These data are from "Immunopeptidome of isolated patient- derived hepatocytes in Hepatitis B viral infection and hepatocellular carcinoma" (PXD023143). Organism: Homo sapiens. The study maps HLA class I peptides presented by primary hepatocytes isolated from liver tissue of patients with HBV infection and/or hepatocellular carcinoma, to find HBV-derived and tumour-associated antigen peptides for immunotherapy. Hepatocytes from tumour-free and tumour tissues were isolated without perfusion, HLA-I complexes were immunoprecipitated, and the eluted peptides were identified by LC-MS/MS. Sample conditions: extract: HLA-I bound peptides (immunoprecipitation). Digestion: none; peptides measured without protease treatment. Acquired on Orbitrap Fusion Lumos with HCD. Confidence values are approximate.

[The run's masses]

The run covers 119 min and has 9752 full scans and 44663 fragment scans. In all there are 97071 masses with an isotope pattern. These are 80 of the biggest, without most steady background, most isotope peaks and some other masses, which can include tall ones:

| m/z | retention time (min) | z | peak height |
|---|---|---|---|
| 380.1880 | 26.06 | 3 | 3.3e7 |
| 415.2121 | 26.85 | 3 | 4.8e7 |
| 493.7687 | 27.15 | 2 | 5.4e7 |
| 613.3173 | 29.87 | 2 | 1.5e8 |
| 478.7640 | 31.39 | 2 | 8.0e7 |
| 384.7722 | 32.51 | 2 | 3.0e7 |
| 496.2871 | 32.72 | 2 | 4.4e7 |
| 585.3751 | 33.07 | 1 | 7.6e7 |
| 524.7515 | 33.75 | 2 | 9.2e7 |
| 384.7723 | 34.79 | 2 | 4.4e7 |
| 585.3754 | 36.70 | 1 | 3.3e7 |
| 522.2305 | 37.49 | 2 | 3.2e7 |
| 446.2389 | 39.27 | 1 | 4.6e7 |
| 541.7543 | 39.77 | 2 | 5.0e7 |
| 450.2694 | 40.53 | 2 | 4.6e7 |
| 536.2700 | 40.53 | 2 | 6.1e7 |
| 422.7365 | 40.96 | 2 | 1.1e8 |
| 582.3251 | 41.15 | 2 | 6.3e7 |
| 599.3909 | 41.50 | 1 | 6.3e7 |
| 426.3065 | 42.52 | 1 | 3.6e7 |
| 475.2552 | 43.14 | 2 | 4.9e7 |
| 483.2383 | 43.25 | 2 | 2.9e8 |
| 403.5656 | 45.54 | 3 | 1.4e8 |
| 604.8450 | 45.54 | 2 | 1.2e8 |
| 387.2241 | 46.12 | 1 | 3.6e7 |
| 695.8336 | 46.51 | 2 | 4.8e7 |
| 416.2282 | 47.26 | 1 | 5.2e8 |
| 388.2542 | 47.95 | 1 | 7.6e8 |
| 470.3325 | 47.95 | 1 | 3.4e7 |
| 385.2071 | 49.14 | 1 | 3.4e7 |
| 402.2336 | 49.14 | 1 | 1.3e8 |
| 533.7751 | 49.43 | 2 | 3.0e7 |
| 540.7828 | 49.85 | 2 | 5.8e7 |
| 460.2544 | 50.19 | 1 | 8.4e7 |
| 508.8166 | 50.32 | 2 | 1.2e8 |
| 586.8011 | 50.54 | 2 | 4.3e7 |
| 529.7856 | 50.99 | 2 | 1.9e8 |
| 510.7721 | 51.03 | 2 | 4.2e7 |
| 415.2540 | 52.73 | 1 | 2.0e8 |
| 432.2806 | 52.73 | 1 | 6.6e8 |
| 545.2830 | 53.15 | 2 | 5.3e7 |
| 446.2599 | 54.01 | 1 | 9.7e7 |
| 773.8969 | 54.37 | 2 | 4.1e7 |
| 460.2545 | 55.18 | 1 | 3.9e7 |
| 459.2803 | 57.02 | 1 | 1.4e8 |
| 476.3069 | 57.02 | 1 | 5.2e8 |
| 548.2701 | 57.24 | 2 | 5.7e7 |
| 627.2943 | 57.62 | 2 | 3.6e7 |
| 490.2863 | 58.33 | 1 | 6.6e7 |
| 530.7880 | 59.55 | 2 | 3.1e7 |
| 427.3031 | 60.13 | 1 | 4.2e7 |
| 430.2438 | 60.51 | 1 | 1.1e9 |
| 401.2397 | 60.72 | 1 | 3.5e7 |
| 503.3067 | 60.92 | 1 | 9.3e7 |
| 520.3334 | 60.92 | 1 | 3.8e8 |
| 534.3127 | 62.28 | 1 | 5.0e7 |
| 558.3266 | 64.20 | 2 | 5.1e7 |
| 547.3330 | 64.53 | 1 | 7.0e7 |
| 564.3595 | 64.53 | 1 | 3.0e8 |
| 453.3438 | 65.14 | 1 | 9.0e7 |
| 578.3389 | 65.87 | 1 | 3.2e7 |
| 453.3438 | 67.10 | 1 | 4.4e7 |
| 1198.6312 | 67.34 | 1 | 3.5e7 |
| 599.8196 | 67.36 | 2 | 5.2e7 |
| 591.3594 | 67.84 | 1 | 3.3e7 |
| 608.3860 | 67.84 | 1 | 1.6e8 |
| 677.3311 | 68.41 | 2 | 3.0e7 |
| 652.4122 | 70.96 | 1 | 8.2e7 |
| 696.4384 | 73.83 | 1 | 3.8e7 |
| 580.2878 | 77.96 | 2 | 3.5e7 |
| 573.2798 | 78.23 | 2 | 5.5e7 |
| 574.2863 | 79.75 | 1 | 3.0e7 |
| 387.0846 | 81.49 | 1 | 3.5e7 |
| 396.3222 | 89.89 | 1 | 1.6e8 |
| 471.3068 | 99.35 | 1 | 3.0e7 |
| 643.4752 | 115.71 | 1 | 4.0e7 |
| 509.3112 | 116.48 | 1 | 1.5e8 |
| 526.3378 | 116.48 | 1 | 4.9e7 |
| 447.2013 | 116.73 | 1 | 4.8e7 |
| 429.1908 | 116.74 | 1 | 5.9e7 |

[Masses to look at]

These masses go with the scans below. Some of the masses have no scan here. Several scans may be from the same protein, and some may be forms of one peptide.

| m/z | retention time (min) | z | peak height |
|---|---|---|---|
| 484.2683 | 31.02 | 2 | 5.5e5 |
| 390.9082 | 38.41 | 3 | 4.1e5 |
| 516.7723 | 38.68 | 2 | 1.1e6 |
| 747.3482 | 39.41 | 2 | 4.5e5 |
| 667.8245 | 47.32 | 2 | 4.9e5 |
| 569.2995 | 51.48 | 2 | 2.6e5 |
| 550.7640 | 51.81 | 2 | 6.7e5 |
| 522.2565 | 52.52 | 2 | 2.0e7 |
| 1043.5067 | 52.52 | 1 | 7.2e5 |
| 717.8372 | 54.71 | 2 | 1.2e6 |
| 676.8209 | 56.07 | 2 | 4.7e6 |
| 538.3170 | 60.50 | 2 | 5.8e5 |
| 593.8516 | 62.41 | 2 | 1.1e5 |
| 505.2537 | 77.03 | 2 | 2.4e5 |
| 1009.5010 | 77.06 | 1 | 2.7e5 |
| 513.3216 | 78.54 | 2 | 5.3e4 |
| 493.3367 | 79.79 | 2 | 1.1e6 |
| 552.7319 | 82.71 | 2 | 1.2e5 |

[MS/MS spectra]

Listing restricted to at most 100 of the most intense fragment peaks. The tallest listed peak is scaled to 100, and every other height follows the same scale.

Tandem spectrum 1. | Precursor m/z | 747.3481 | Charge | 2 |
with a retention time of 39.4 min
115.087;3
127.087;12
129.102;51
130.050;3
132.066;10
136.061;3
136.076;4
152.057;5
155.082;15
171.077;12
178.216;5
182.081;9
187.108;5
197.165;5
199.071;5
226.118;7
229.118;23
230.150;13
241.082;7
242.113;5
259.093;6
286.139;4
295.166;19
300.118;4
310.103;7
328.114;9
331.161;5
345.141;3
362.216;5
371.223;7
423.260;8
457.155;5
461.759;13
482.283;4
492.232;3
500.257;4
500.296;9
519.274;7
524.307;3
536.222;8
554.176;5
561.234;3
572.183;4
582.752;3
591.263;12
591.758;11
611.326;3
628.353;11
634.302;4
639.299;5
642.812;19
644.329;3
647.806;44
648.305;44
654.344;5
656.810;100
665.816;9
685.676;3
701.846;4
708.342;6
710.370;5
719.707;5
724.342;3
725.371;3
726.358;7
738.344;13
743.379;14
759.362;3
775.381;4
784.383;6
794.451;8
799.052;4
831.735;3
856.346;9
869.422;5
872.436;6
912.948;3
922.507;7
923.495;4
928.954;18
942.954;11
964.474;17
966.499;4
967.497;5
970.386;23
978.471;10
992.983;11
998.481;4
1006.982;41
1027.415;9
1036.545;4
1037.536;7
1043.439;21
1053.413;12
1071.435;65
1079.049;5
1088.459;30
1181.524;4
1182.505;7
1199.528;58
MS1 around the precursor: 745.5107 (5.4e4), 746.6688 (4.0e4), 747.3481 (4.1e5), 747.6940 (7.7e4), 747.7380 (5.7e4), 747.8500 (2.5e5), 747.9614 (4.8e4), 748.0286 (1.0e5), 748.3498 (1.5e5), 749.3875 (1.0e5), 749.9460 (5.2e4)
Interpreted peaks: 136.076 [imm Y], 171.077 [a2], 182.081 [y1], 199.071 [b2], 230.150 [TK internal], 241.082 [EE-H2O internal], 259.093 [EE internal], 295.166 [y2], 300.118 [a3], 310.103 [b3-H2O], 328.114 [b3], 423.260 [y3], 457.155 [b4], 461.759 [y7++], 500.257 [QRNT internal], 500.296 [RNTK internal], 519.274 [y8++], 524.307 [y4], 536.222 [b9++], 554.176 [b5-H2O], 572.183 [b5], 591.263 [b10-H2O++], 591.758 [b10-NH3++], 647.806 [b11-H2O++], 648.305 [b11-H2O++ isotope], 656.810 [b11++], 738.344 [prec-H2O++], 794.451 [y6], 856.346 [b7], 922.507 [y7], 970.386 [b8], 1037.536 [y8], 1043.439 [a9], 1053.413 [b9-H2O], 1071.435 [b9], 1181.524 [b10-H2O], 1182.505 [b10-NH3], 1199.528 [b10]
Possible identities:
1. [-17.0265]-QSEEDQRNTKLY (prob. 99%)

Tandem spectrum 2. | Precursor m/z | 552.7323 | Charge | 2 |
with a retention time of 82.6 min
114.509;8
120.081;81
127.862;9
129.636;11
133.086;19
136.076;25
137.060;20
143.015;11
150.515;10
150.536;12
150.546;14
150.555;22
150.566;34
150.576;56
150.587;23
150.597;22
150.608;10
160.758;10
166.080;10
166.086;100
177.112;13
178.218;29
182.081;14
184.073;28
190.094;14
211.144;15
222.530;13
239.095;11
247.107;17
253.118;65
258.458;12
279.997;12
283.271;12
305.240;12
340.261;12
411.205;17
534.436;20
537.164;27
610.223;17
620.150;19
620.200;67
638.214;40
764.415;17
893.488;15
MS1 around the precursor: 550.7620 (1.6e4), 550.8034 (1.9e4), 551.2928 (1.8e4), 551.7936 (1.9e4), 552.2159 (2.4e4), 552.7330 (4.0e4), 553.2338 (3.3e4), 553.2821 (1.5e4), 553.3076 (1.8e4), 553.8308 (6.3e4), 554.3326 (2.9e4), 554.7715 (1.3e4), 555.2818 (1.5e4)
Interpreted peaks: 120.081 [imm F], 136.076 [imm Y], 166.086 [y1], 247.107 [a2], 253.118 [y2], 537.164 [b4], 620.200 [b5-H2O], 638.214 [b5]
Possible identities:
1. [-17.0265]-QYDM[+15.9949]TLTSF (prob. 99%)

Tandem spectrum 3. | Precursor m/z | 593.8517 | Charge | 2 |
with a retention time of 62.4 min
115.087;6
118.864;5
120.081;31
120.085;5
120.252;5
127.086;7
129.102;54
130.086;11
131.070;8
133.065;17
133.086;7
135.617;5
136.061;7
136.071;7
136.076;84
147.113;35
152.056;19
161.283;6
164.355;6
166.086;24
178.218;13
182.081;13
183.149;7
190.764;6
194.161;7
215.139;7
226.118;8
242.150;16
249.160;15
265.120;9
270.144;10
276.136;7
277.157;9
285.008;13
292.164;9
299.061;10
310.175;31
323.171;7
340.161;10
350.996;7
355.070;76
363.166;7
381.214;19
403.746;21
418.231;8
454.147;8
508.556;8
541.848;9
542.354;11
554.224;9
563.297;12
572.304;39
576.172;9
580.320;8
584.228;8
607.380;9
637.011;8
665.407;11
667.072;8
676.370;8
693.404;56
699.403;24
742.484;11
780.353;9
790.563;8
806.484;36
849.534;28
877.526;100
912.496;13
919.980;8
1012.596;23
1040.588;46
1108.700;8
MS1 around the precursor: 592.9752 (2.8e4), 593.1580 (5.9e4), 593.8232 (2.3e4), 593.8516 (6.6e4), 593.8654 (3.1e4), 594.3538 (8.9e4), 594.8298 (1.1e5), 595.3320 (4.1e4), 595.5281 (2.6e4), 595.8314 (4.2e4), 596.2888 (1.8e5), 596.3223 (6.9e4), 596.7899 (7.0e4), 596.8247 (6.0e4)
Interpreted peaks: 129.102 [y1-H2O], 130.086 [y1-NH3], 136.076 [imm Y], 147.113 [y1], 292.164 [y2-H2O], 310.175 [y2], 381.214 [y3], 403.746 [b7++], 563.297 [b5-NH3], 580.320 [b5], 607.380 [y5], 665.407 [a6], 676.370 [b6-NH3], 693.404 [b6], 806.484 [b7], 849.534 [a8], 877.526 [b8], 1012.596 [a9], 1040.588 [b9]
Possible identities:
1. [-17.0265]-QLRAQILAYK (prob. 98%)

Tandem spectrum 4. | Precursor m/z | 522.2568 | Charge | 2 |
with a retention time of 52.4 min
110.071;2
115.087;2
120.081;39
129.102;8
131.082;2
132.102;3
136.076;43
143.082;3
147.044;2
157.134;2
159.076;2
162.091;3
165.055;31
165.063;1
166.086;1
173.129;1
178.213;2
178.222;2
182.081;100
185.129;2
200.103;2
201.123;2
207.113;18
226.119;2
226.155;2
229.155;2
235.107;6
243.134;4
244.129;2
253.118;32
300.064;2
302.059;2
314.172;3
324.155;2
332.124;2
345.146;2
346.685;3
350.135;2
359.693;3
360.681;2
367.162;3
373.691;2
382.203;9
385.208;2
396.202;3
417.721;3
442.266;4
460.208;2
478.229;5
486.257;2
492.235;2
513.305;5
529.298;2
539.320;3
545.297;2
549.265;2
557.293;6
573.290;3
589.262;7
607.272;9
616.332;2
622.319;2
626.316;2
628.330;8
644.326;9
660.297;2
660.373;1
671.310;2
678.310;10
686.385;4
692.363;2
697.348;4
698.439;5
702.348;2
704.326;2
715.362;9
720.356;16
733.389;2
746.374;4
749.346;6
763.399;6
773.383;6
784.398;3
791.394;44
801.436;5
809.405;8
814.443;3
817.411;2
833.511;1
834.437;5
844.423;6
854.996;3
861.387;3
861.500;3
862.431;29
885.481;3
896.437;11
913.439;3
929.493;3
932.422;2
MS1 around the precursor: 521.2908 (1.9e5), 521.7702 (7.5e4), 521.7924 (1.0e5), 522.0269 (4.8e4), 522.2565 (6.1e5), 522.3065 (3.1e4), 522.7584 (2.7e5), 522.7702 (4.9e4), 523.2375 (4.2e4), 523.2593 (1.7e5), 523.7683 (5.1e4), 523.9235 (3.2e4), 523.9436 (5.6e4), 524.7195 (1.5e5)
Interpreted peaks: 115.087 [AA-CO internal], 120.081 [imm F], 136.076 [imm Y], 143.082 [AA internal], 157.134 [LA-CO internal], 182.081 [y1], 185.129 [LA internal], 207.113 [a2], 235.107 [b2], 243.134 [EL internal], 244.129 [DK internal], 253.118 [y2], 314.172 [ELA internal], 324.155 [y3], 332.124 [b3-H2O], 350.135 [b3], 360.681 [b6++], 385.208 [ELAA internal], 396.202 [b7++], 442.266 [KELA internal], 478.229 [b4], 486.257 [DKEL internal], 589.262 [b5-H2O], 607.272 [b5], 692.363 [a6], 702.348 [b6-H2O], 720.356 [b6], 763.399 [a7], 773.383 [b7-H2O], 791.394 [b7], 809.405 [y7], 834.437 [a8], 844.423 [b8-H2O], 862.431 [b8], 896.437 [y8]
Possible identities:
1. FSDKELAAY (prob. 99%)

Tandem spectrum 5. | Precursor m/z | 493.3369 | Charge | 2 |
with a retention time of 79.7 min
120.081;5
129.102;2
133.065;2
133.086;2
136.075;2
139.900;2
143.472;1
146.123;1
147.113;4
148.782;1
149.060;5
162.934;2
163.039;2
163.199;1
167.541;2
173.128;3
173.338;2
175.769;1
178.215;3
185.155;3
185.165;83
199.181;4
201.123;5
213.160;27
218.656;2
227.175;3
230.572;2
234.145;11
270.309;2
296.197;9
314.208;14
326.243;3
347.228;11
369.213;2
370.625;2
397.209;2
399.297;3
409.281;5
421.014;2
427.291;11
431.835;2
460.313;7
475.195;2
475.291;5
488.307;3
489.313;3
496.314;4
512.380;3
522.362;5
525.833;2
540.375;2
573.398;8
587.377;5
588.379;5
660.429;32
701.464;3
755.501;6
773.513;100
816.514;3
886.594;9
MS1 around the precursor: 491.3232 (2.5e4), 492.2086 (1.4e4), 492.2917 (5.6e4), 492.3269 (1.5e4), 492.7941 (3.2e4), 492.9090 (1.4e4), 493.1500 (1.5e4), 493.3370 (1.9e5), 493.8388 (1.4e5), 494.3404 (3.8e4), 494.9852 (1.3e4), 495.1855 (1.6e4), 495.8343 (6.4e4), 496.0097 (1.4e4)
Interpreted peaks: 129.102 [y1-H2O], 147.113 [y1], 173.128 [LS-CO internal], 185.165 [a2], 199.181 [IL-CO internal], 201.123 [LS internal], 213.160 [b2], 227.175 [IL internal], 234.145 [y2], 296.197 [ILS-H2O internal], 314.208 [ILS internal], 326.243 [b3], 347.228 [y3], 427.291 [ILSI internal], 460.313 [y4], 573.398 [y5], 660.429 [y6], 755.501 [y7-H2O], 773.513 [y7], 886.594 [y8]
Possible identities:
1. VILSILLSK (prob. 90%)
2. VLLSLLSIK (prob. 10%)
More than one peptide fits the precursor and some of the fragments.

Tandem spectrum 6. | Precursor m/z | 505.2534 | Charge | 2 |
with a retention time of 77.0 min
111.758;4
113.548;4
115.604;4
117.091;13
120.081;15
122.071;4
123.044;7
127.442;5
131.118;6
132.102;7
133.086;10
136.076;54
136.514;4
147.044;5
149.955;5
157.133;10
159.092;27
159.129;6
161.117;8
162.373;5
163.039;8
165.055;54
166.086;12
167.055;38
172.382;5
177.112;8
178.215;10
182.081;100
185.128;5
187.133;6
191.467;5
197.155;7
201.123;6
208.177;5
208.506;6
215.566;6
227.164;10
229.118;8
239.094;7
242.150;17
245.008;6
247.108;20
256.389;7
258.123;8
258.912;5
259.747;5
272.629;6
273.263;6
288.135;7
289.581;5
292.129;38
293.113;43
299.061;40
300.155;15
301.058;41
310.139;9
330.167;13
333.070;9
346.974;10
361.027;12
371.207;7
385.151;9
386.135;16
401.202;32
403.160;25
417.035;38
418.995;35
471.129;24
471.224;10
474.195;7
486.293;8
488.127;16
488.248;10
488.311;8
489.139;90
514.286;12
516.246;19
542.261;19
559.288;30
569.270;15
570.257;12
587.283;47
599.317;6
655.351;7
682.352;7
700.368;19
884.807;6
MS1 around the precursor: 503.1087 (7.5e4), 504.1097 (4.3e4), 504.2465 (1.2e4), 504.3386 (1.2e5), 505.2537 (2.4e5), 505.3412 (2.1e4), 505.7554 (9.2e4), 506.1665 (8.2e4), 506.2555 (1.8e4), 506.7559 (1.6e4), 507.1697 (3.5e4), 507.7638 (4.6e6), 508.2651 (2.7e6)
Interpreted peaks: 136.076 [imm Y], 159.092 [imm W], 182.081 [y1], 288.135 [b2], 292.129 [y2-H2O], 293.113 [y2-NH3], 300.155 [DLA internal], 310.139 [y2], 330.167 [TDL internal], 385.151 [b3-H2O], 401.202 [TDLA internal], 403.160 [b3], 488.248 [a4], 516.246 [b4], 559.288 [a5], 569.270 [b5-H2O], 587.283 [b5], 682.352 [b6-H2O], 700.368 [b6]
Possible identities:
1. WTDLALQY (prob. 99%)

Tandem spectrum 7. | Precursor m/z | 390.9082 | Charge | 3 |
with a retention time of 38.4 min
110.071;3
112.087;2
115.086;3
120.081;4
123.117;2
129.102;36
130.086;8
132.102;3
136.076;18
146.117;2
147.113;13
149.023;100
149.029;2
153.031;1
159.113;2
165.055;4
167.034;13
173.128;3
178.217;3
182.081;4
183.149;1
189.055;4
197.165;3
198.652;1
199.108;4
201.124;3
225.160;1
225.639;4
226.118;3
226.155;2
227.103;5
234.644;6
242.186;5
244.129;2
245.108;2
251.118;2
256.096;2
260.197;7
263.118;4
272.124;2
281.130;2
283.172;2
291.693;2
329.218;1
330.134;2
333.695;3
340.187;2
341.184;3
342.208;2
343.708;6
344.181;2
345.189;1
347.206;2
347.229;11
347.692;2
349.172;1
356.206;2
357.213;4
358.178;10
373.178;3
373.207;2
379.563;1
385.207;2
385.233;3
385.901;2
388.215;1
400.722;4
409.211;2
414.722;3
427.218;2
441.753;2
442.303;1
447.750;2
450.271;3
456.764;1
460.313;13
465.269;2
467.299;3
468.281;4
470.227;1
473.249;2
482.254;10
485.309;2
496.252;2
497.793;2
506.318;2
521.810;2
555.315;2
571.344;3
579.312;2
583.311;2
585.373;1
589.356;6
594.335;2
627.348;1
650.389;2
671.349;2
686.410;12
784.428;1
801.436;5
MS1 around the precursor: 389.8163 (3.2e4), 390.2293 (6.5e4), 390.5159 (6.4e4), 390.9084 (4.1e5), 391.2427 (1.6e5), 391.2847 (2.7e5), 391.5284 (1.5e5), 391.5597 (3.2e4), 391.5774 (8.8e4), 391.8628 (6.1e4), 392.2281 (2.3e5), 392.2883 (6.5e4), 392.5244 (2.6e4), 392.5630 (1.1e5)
Interpreted peaks: 129.102 [y1-H2O], 130.086 [y1-NH3], 147.113 [y1], 225.160 [b2-NH3], 234.644 [b4-NH3++], 242.186 [b2], 260.197 [y2], 283.172 [b5-NH3++], 329.218 [y3-H2O], 340.187 [PEL internal], 341.184 [KDP internal], 343.708 [y6++], 347.229 [y3], 347.692 [b6-NH3++], 356.206 [b6++], 357.213 [LKD internal], 385.233 [prec-NH3+++], 427.218 [PELS internal], 442.303 [y4-H2O], 447.750 [b8-NH3++], 460.313 [y4], 465.269 [y8++], 467.299 [b4-H2O], 468.281 [b4-NH3], 470.227 [KDPE internal], 485.309 [b4], 521.810 [y9++], 571.344 [y5-H2O], 589.356 [y5], 686.410 [y6], 801.436 [y7]
Possible identities:
1. KLKDPELSLK (prob. 99%)

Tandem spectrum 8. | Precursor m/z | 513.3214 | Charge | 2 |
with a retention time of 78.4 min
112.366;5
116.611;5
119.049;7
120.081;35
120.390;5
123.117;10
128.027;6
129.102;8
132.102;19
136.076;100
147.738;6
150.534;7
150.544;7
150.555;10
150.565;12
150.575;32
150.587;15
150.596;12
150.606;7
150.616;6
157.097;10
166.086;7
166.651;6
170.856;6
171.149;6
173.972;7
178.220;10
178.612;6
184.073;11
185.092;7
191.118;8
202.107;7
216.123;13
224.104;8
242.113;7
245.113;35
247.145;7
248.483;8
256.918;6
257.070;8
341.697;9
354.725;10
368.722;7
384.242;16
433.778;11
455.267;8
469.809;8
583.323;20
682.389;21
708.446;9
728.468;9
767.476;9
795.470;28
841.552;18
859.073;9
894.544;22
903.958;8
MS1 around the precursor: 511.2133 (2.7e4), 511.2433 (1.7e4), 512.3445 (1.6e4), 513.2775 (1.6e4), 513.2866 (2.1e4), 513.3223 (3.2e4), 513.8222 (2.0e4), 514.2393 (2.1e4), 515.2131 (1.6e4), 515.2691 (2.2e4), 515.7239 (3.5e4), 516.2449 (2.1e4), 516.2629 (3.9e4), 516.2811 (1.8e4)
Interpreted peaks: 132.102 [y1], 157.097 [a2], 185.092 [b2], 341.697 [b6++], 469.809 [y8++], 682.389 [b6], 708.446 [PILRDL internal], 728.468 [y6], 767.476 [a7], 795.470 [b7], 841.552 [y7], 894.544 [b8]
Possible identities:
1. SPILRDLVL (prob. 95%)

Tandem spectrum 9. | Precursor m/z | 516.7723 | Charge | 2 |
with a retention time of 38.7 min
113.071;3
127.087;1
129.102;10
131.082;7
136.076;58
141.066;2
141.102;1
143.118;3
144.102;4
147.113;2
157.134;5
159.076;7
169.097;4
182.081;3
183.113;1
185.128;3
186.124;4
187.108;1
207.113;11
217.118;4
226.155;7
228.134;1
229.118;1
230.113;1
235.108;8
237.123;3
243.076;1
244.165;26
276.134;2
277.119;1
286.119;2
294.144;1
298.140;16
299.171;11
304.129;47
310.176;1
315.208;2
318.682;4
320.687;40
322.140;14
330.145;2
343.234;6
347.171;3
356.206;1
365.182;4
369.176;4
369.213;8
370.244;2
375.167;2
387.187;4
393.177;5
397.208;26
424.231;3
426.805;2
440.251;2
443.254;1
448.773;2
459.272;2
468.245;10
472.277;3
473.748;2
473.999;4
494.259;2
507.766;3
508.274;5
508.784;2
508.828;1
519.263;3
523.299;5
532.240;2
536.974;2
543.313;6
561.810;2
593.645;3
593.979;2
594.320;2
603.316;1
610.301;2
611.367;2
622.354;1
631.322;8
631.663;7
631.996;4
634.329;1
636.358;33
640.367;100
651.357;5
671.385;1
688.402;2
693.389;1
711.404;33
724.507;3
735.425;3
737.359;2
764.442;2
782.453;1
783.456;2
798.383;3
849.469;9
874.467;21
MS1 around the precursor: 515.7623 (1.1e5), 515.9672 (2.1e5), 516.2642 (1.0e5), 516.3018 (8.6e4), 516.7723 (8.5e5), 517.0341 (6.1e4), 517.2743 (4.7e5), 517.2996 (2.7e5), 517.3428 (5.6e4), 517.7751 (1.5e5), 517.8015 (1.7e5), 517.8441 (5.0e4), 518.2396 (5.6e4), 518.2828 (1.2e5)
Interpreted peaks: 129.102 [y1-H2O], 131.082 [a2], 136.076 [imm Y], 141.066 [b2-H2O], 141.102 [AP-CO internal], 147.113 [y1], 159.076 [b2], 169.097 [AP internal], 207.113 [YA-CO internal], 226.155 [y2-H2O], 229.118 [EV internal], 235.108 [YA internal], 244.165 [y2], 294.144 [a3], 298.140 [PAE internal], 304.129 [b3-H2O], 320.687 [y6++], 322.140 [b3], 343.234 [y3], 356.206 [y7++], 365.182 [a4], 369.176 [APAE internal], 375.167 [b4-H2O], 393.177 [b4], 397.208 [PAEV internal], 472.277 [y4], 494.259 [PAEVP internal], 507.766 [prec-H2O++], 543.313 [y5], 622.354 [y6-H2O], 640.367 [y6], 693.389 [y7-H2O], 711.404 [y7], 874.467 [y8]
Possible identities:
1. GTYAPAEVPK (prob. 99%)

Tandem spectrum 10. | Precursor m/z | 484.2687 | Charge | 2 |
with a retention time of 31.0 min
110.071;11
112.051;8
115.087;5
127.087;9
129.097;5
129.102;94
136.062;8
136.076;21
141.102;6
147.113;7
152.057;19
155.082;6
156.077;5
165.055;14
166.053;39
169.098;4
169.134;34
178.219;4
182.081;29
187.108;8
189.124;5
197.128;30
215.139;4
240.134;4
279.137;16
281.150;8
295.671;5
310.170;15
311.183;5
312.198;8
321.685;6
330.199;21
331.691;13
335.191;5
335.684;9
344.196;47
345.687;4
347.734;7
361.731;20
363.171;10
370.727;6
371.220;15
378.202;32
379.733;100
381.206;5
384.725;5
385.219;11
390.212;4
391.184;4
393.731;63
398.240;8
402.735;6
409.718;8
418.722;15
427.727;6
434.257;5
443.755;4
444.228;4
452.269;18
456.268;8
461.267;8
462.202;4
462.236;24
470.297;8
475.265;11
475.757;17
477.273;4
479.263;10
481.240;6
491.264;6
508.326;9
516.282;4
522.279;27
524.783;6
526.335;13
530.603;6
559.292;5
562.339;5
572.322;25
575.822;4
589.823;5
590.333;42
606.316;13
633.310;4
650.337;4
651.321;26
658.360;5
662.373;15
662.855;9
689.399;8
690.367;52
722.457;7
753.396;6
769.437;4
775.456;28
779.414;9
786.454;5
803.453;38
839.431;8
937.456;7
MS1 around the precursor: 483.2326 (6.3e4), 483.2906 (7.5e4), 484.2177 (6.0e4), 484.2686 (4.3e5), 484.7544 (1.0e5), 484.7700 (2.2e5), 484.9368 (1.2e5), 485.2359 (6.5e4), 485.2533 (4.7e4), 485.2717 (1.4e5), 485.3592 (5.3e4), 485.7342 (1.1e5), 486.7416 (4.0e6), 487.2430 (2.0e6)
Interpreted peaks: 136.076 [imm Y], 182.081 [y1], 281.150 [y2], 295.671 [b5++], 335.191 [b6-H2O++], 335.684 [b6-NH3++], 344.196 [b6++], 363.171 [b3], 378.202 [y3], 384.725 [b7-H2O++], 385.219 [b7-NH3++], 393.731 [b7++], 452.269 [prec-CH4SO++], 462.236 [SM[+15.9949]KV internal], 475.265 [prec-H2O++], 475.757 [prec-NH3++], 477.273 [y4], 491.264 [b4], 526.335 [b5-CH4SO], 562.339 [a5], 572.322 [b5-H2O], 590.333 [b5], 722.457 [b7-CH4SO], 786.454 [b7], 839.431 [y7]
Possible identities:
1. KSM[+15.9949]KVPVY (prob. 95%)

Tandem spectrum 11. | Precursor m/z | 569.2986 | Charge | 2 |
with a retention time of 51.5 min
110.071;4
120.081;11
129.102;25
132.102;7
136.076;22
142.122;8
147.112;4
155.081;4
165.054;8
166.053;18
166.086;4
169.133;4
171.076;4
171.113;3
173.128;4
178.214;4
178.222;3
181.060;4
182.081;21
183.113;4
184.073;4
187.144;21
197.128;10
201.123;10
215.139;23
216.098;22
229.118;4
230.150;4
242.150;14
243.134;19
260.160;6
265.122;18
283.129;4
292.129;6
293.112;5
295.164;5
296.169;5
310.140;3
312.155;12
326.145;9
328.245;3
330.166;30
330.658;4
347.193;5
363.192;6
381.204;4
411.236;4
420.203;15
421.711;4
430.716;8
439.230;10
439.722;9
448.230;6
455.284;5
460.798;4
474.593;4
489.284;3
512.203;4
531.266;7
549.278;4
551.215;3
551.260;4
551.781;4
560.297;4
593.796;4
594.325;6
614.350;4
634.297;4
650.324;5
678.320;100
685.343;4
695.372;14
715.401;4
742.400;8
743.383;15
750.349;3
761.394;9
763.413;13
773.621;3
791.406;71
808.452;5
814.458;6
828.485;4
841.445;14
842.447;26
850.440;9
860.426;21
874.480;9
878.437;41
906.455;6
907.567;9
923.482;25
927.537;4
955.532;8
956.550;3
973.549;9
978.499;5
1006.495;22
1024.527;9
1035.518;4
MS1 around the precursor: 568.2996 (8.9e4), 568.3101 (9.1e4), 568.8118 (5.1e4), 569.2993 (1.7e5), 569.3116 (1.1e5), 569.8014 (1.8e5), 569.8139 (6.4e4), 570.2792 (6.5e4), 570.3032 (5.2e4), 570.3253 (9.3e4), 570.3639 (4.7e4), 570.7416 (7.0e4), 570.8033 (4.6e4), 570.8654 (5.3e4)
Interpreted peaks: 132.102 [y1], 136.076 [imm Y], 242.150 [y2-H2O], 243.134 [y2-NH3], 260.160 [y2], 330.166 [y3-NH3], 330.658 [b5-H2O++], 347.193 [y3], 430.716 [b7-H2O++], 439.722 [b7++], 448.230 [b3], 531.266 [b4-H2O], 549.278 [b4], 560.297 [prec-H2O++], 650.324 [a5], 678.320 [b5], 763.413 [a6], 791.406 [b6], 850.440 [a7], 860.426 [b7-H2O], 878.437 [b7], 978.499 [a8], 1006.495 [b8]
Possible identities:
1. RQYTEISQL (prob. 99%)
Likely co-fragmented peptide: LTDITKGVQY/2 at m/z 569.31, with 182.081 [y1], 215.139 [b2], 310.140 [y2], 594.325 [y5], 695.372 [y6], 808.452 [y7], 828.485 [b8], 923.482 [y8], 1024.527 [y9]

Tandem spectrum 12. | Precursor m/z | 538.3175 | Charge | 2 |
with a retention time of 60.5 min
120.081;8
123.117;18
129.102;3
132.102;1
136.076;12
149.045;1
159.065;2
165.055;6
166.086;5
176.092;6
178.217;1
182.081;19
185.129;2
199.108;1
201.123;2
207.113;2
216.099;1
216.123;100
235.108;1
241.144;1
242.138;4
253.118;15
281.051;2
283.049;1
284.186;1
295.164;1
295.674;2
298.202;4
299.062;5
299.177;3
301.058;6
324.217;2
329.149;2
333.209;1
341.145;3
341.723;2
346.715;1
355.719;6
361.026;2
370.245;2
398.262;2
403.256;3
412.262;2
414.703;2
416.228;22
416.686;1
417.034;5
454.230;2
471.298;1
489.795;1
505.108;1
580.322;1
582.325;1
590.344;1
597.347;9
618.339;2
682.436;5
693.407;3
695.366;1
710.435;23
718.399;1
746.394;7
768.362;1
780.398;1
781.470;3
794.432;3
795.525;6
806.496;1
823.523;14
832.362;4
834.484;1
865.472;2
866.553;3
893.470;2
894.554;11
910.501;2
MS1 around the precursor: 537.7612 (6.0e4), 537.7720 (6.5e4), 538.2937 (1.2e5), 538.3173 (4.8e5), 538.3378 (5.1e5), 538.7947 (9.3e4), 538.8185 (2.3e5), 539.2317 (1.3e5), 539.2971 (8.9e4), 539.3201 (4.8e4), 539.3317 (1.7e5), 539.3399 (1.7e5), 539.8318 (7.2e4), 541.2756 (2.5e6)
Interpreted peaks: 136.076 [imm Y], 182.081 [y1], 235.108 [y2-H2O], 253.118 [y2], 299.177 [b5++], 346.715 [b6-H2O++], 355.719 [b6++], 403.256 [b7-H2O++], 412.262 [b7++], 580.322 [b5-NH3], 597.347 [b5], 682.436 [a6], 693.407 [b6-NH3], 710.435 [b6], 795.525 [a7], 806.496 [b7-NH3], 823.523 [b7], 834.484 [y7], 866.553 [a8], 894.554 [b8]
Possible identities:
1. QLRAQILAY (prob. 98%)

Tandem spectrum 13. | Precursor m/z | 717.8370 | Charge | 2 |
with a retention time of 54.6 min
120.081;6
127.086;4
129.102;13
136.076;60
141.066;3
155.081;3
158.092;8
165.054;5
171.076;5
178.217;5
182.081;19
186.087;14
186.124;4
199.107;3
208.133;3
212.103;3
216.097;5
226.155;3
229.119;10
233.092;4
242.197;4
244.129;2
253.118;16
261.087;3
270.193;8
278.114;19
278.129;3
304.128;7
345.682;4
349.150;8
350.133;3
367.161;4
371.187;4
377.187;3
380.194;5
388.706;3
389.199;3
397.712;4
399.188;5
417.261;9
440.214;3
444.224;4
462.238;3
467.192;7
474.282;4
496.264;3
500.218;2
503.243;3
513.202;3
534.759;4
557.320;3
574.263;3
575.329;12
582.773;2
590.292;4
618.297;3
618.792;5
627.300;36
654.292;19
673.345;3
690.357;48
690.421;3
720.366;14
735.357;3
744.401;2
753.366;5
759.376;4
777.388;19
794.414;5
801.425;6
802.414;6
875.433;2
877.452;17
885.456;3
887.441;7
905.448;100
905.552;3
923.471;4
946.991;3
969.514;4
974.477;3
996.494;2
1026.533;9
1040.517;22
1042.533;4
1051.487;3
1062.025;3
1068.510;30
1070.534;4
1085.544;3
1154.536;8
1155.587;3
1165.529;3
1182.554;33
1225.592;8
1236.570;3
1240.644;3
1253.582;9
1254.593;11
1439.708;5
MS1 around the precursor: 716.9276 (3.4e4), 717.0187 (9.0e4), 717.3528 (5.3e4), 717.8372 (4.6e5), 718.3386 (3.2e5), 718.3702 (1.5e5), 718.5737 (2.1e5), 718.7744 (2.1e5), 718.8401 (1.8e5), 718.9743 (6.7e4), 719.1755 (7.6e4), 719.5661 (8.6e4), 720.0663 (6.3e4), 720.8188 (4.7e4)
Interpreted peaks: 120.081 [imm F], 136.076 [imm Y], 158.092 [NA-CO internal], 182.081 [y1], 186.087 [NA internal], 216.097 [SQ internal], 242.197 [a2], 253.118 [y2], 270.193 [b2], 278.114 [YN internal], 345.682 [b6++], 349.150 [y3-H2O], 350.133 [y3-NH3], 367.161 [y3], 380.194 [b7-H2O++], 389.199 [b7++], 417.261 [b3], 444.224 [b8-H2O++], 474.282 [b4], 513.202 [y4-NH3], 534.759 [b9++], 557.320 [b5-H2O], 575.329 [b5], 582.773 [b10-H2O++], 618.297 [b11-H2O++], 627.300 [b11++], 690.357 [b6], 759.376 [b7-H2O], 777.388 [b7], 877.452 [a8], 887.441 [b8-H2O], 905.448 [b8], 1040.517 [a9], 1051.487 [b9-NH3], 1068.510 [b9], 1165.529 [b10-NH3], 1182.554 [b10], 1225.592 [a11], 1236.570 [b11-NH3], 1253.582 [b11], 1254.593 [b11 isotope]
Possible identities:
1. RIFGTDSQYNAY (prob. 99%)

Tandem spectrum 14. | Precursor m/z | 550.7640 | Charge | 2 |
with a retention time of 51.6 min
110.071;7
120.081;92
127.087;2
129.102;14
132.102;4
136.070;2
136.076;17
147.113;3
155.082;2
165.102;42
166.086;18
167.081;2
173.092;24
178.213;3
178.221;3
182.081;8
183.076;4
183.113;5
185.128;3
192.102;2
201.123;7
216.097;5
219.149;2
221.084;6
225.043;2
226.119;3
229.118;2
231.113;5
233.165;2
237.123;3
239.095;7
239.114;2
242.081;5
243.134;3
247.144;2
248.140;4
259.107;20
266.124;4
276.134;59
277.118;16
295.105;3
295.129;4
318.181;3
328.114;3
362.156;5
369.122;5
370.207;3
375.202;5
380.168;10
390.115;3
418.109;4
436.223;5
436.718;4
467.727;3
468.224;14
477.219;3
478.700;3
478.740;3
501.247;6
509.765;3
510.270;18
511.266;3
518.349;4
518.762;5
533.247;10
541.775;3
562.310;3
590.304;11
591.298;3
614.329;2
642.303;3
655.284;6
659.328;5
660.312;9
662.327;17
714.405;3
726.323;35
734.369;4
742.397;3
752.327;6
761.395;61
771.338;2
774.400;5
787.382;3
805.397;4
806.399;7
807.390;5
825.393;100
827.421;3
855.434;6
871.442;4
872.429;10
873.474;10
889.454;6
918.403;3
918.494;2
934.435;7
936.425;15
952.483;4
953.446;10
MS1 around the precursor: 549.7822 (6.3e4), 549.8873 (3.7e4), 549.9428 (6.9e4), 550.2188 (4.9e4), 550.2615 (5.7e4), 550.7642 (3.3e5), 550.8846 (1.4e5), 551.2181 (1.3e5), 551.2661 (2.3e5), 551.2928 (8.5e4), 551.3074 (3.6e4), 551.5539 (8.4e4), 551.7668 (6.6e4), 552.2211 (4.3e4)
Interpreted peaks: 120.081 [imm F], 166.086 [y1], 248.140 [a2], 259.107 [b2-NH3], 276.134 [b2], 277.118 [y2-H2O], 295.129 [y2], 375.202 [b3], 468.224 [b8++], 518.762 [prec-CH4SO++], 655.284 [y5], 662.327 [y6-CH4SO], 726.323 [y6], 742.397 [b7-CH4SO], 761.395 [y7-CH4SO], 806.399 [b7], 825.393 [y7], 871.442 [b8-CH4SO], 889.454 [y8-CH4SO], 936.425 [y8-NH3], 953.446 [y8]
Possible identities:
1. FQVARGM[+15.9949]EF (prob. 99%)
Likely co-fragmented peptide: HQNPLSQEF/2 at m/z 550.26, with 266.124 [b2], 380.168 [b3], 477.219 [b4], 590.304 [b5], 805.397 [b7], 934.435 [b8]

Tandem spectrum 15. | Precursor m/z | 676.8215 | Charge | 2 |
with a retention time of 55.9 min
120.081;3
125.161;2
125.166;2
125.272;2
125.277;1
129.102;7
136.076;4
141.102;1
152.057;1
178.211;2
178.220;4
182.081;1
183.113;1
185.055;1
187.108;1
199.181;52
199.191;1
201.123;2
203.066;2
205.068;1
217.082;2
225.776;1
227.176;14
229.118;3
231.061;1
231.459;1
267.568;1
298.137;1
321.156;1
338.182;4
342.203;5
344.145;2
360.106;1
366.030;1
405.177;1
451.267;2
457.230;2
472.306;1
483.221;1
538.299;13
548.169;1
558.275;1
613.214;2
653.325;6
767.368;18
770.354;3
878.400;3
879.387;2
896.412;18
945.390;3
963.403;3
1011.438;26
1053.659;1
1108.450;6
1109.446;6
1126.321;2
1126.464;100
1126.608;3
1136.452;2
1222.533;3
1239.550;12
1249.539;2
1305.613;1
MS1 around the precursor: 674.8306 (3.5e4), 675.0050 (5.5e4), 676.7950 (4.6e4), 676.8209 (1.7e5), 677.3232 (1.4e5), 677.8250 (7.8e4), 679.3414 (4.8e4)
Interpreted peaks: 136.076 [imm Y], 182.081 [y1], 183.113 [SL-H2O internal], 185.055 [DS-H2O internal], 199.181 [a2], 201.123 [SL internal], 203.066 [DS internal], 227.176 [b2], 229.118 [LD internal], 231.061 [DD internal], 321.156 [y2-NH3], 338.182 [y2], 342.203 [b3], 344.145 [LDD internal], 360.106 [DDE internal], 451.267 [y3], 457.230 [b4], 538.299 [y4], 653.325 [y5], 767.368 [y6], 878.400 [y7-H2O], 879.387 [y7-NH3], 896.412 [y7], 1011.438 [y8], 1108.450 [y9-H2O], 1109.446 [y9-NH3], 1126.464 [y9], 1222.533 [y10-NH3], 1239.550 [y10]
Possible identities:
1. LLDDENDSLRY (prob. 99%)

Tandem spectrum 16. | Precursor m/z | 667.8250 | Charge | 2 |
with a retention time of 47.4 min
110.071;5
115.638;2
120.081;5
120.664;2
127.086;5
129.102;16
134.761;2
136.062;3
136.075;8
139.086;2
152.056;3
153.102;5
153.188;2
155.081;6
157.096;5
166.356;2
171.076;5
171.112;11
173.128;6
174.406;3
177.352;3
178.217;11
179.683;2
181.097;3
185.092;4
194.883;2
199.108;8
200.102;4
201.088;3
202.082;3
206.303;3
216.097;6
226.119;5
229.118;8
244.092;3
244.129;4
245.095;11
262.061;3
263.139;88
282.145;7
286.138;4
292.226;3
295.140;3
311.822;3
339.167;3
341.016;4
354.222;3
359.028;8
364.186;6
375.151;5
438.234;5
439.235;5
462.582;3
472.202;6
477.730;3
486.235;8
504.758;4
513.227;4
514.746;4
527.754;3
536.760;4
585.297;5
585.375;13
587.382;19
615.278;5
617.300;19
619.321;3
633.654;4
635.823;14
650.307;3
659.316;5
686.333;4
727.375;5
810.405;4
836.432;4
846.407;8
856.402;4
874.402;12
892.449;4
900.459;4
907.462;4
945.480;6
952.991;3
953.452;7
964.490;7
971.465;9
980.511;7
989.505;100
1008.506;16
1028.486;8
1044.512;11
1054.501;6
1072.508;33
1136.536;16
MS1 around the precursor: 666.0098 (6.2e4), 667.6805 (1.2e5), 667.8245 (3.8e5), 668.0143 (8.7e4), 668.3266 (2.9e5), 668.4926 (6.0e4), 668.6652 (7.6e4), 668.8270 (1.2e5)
Interpreted peaks: 120.081 [imm F], 157.096 [PS-CO internal], 171.112 [a2], 181.097 [b2-H2O], 185.092 [PS internal], 199.108 [b2], 245.095 [PM[+15.9949] internal], 263.139 [y2], 282.145 [b3-CH4SO], 286.138 [PST internal], 364.186 [y3], 486.235 [b9++], 527.754 [b10-H2O++], 536.760 [b10++], 585.297 [y11-CH4SO++], 617.300 [y11++], 635.823 [prec-CH4SO++], 659.316 [prec-NH3++], 686.333 [b6], 892.449 [y8], 907.462 [b9-CH4SO], 953.452 [b9-H2O], 971.465 [b9], 989.505 [y9], 1008.506 [b10-CH4SO], 1044.512 [a10], 1054.501 [b10-H2O], 1072.508 [b10], 1136.536 [y10]
Possible identities:
1. TPM[+15.9949]PSRPSTTPF (prob. 99%)

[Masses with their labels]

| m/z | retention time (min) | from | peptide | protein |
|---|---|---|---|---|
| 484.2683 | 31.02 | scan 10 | KSM[+15.9949]KVPVY | PGM5 |
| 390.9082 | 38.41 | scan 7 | KLKDPELSLK | FLT1 |
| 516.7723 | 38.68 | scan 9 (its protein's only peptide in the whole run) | GTYAPAEVPK | AKR1C1 (or a close relative) (rests on one peptide) |
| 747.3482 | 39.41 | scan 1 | [-17.0265]-QSEEDQRNTKLY | MRO |
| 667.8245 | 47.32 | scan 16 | TPM[+15.9949]PSRPSTTPF | MAP4 |
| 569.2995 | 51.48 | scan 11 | RQYTEISQL | FRMD4B |
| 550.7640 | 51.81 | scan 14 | FQVARGM[+15.9949]EF | FLT1 (or a close relative) |
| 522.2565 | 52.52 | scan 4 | FSDKELAAY | ABCB4 |
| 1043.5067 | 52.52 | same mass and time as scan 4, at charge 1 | FSDKELAAY | ABCB4 |
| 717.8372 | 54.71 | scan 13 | RIFGTDSQYNAY | MSMO1 |
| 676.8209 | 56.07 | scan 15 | LLDDENDSLRY | MRO |
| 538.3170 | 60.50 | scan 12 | QLRAQILAY | SMARCA2 |
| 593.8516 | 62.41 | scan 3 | [-17.0265]-QLRAQILAYK | SMARCA2 |
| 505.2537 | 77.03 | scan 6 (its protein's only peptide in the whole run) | WTDLALQY | ANAPC13 (rests on one peptide) |
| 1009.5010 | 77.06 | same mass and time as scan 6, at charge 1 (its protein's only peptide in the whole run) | WTDLALQY | ANAPC13 (rests on one peptide) |
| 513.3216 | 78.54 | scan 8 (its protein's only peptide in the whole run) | SPILRDLVL | PLXNA1 (rests on one peptide) |
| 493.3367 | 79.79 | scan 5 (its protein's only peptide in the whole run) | VILSILLSK | CLEC4G (rests on one peptide) |
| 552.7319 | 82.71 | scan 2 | [-17.0265]-QYDM[+15.9949]TLTSF | TTC8 |

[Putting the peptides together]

- Scans 1 and 15: 2 peptides of Protein maestro (MRO, Q9BYG7). These scans cover residues 140-150 and 217-228 of its 248 residues.
- Scans 3 and 12: 2 peptides of SWI/SNF-related matrix-associated actin-dependent regulator of chromatin subfamily A member 2 (SMARCA2, P51531). These scans cover residues 181-190 of its 1590 residues.
- Scans 7 and 14: 2 peptides of Vascular endothelial growth factor receptor 1 (FLT1, P17948). These scans cover residues 28-37 and 1004-1012 of its 1338 residues. 1 of the peptides could also come from a close relative.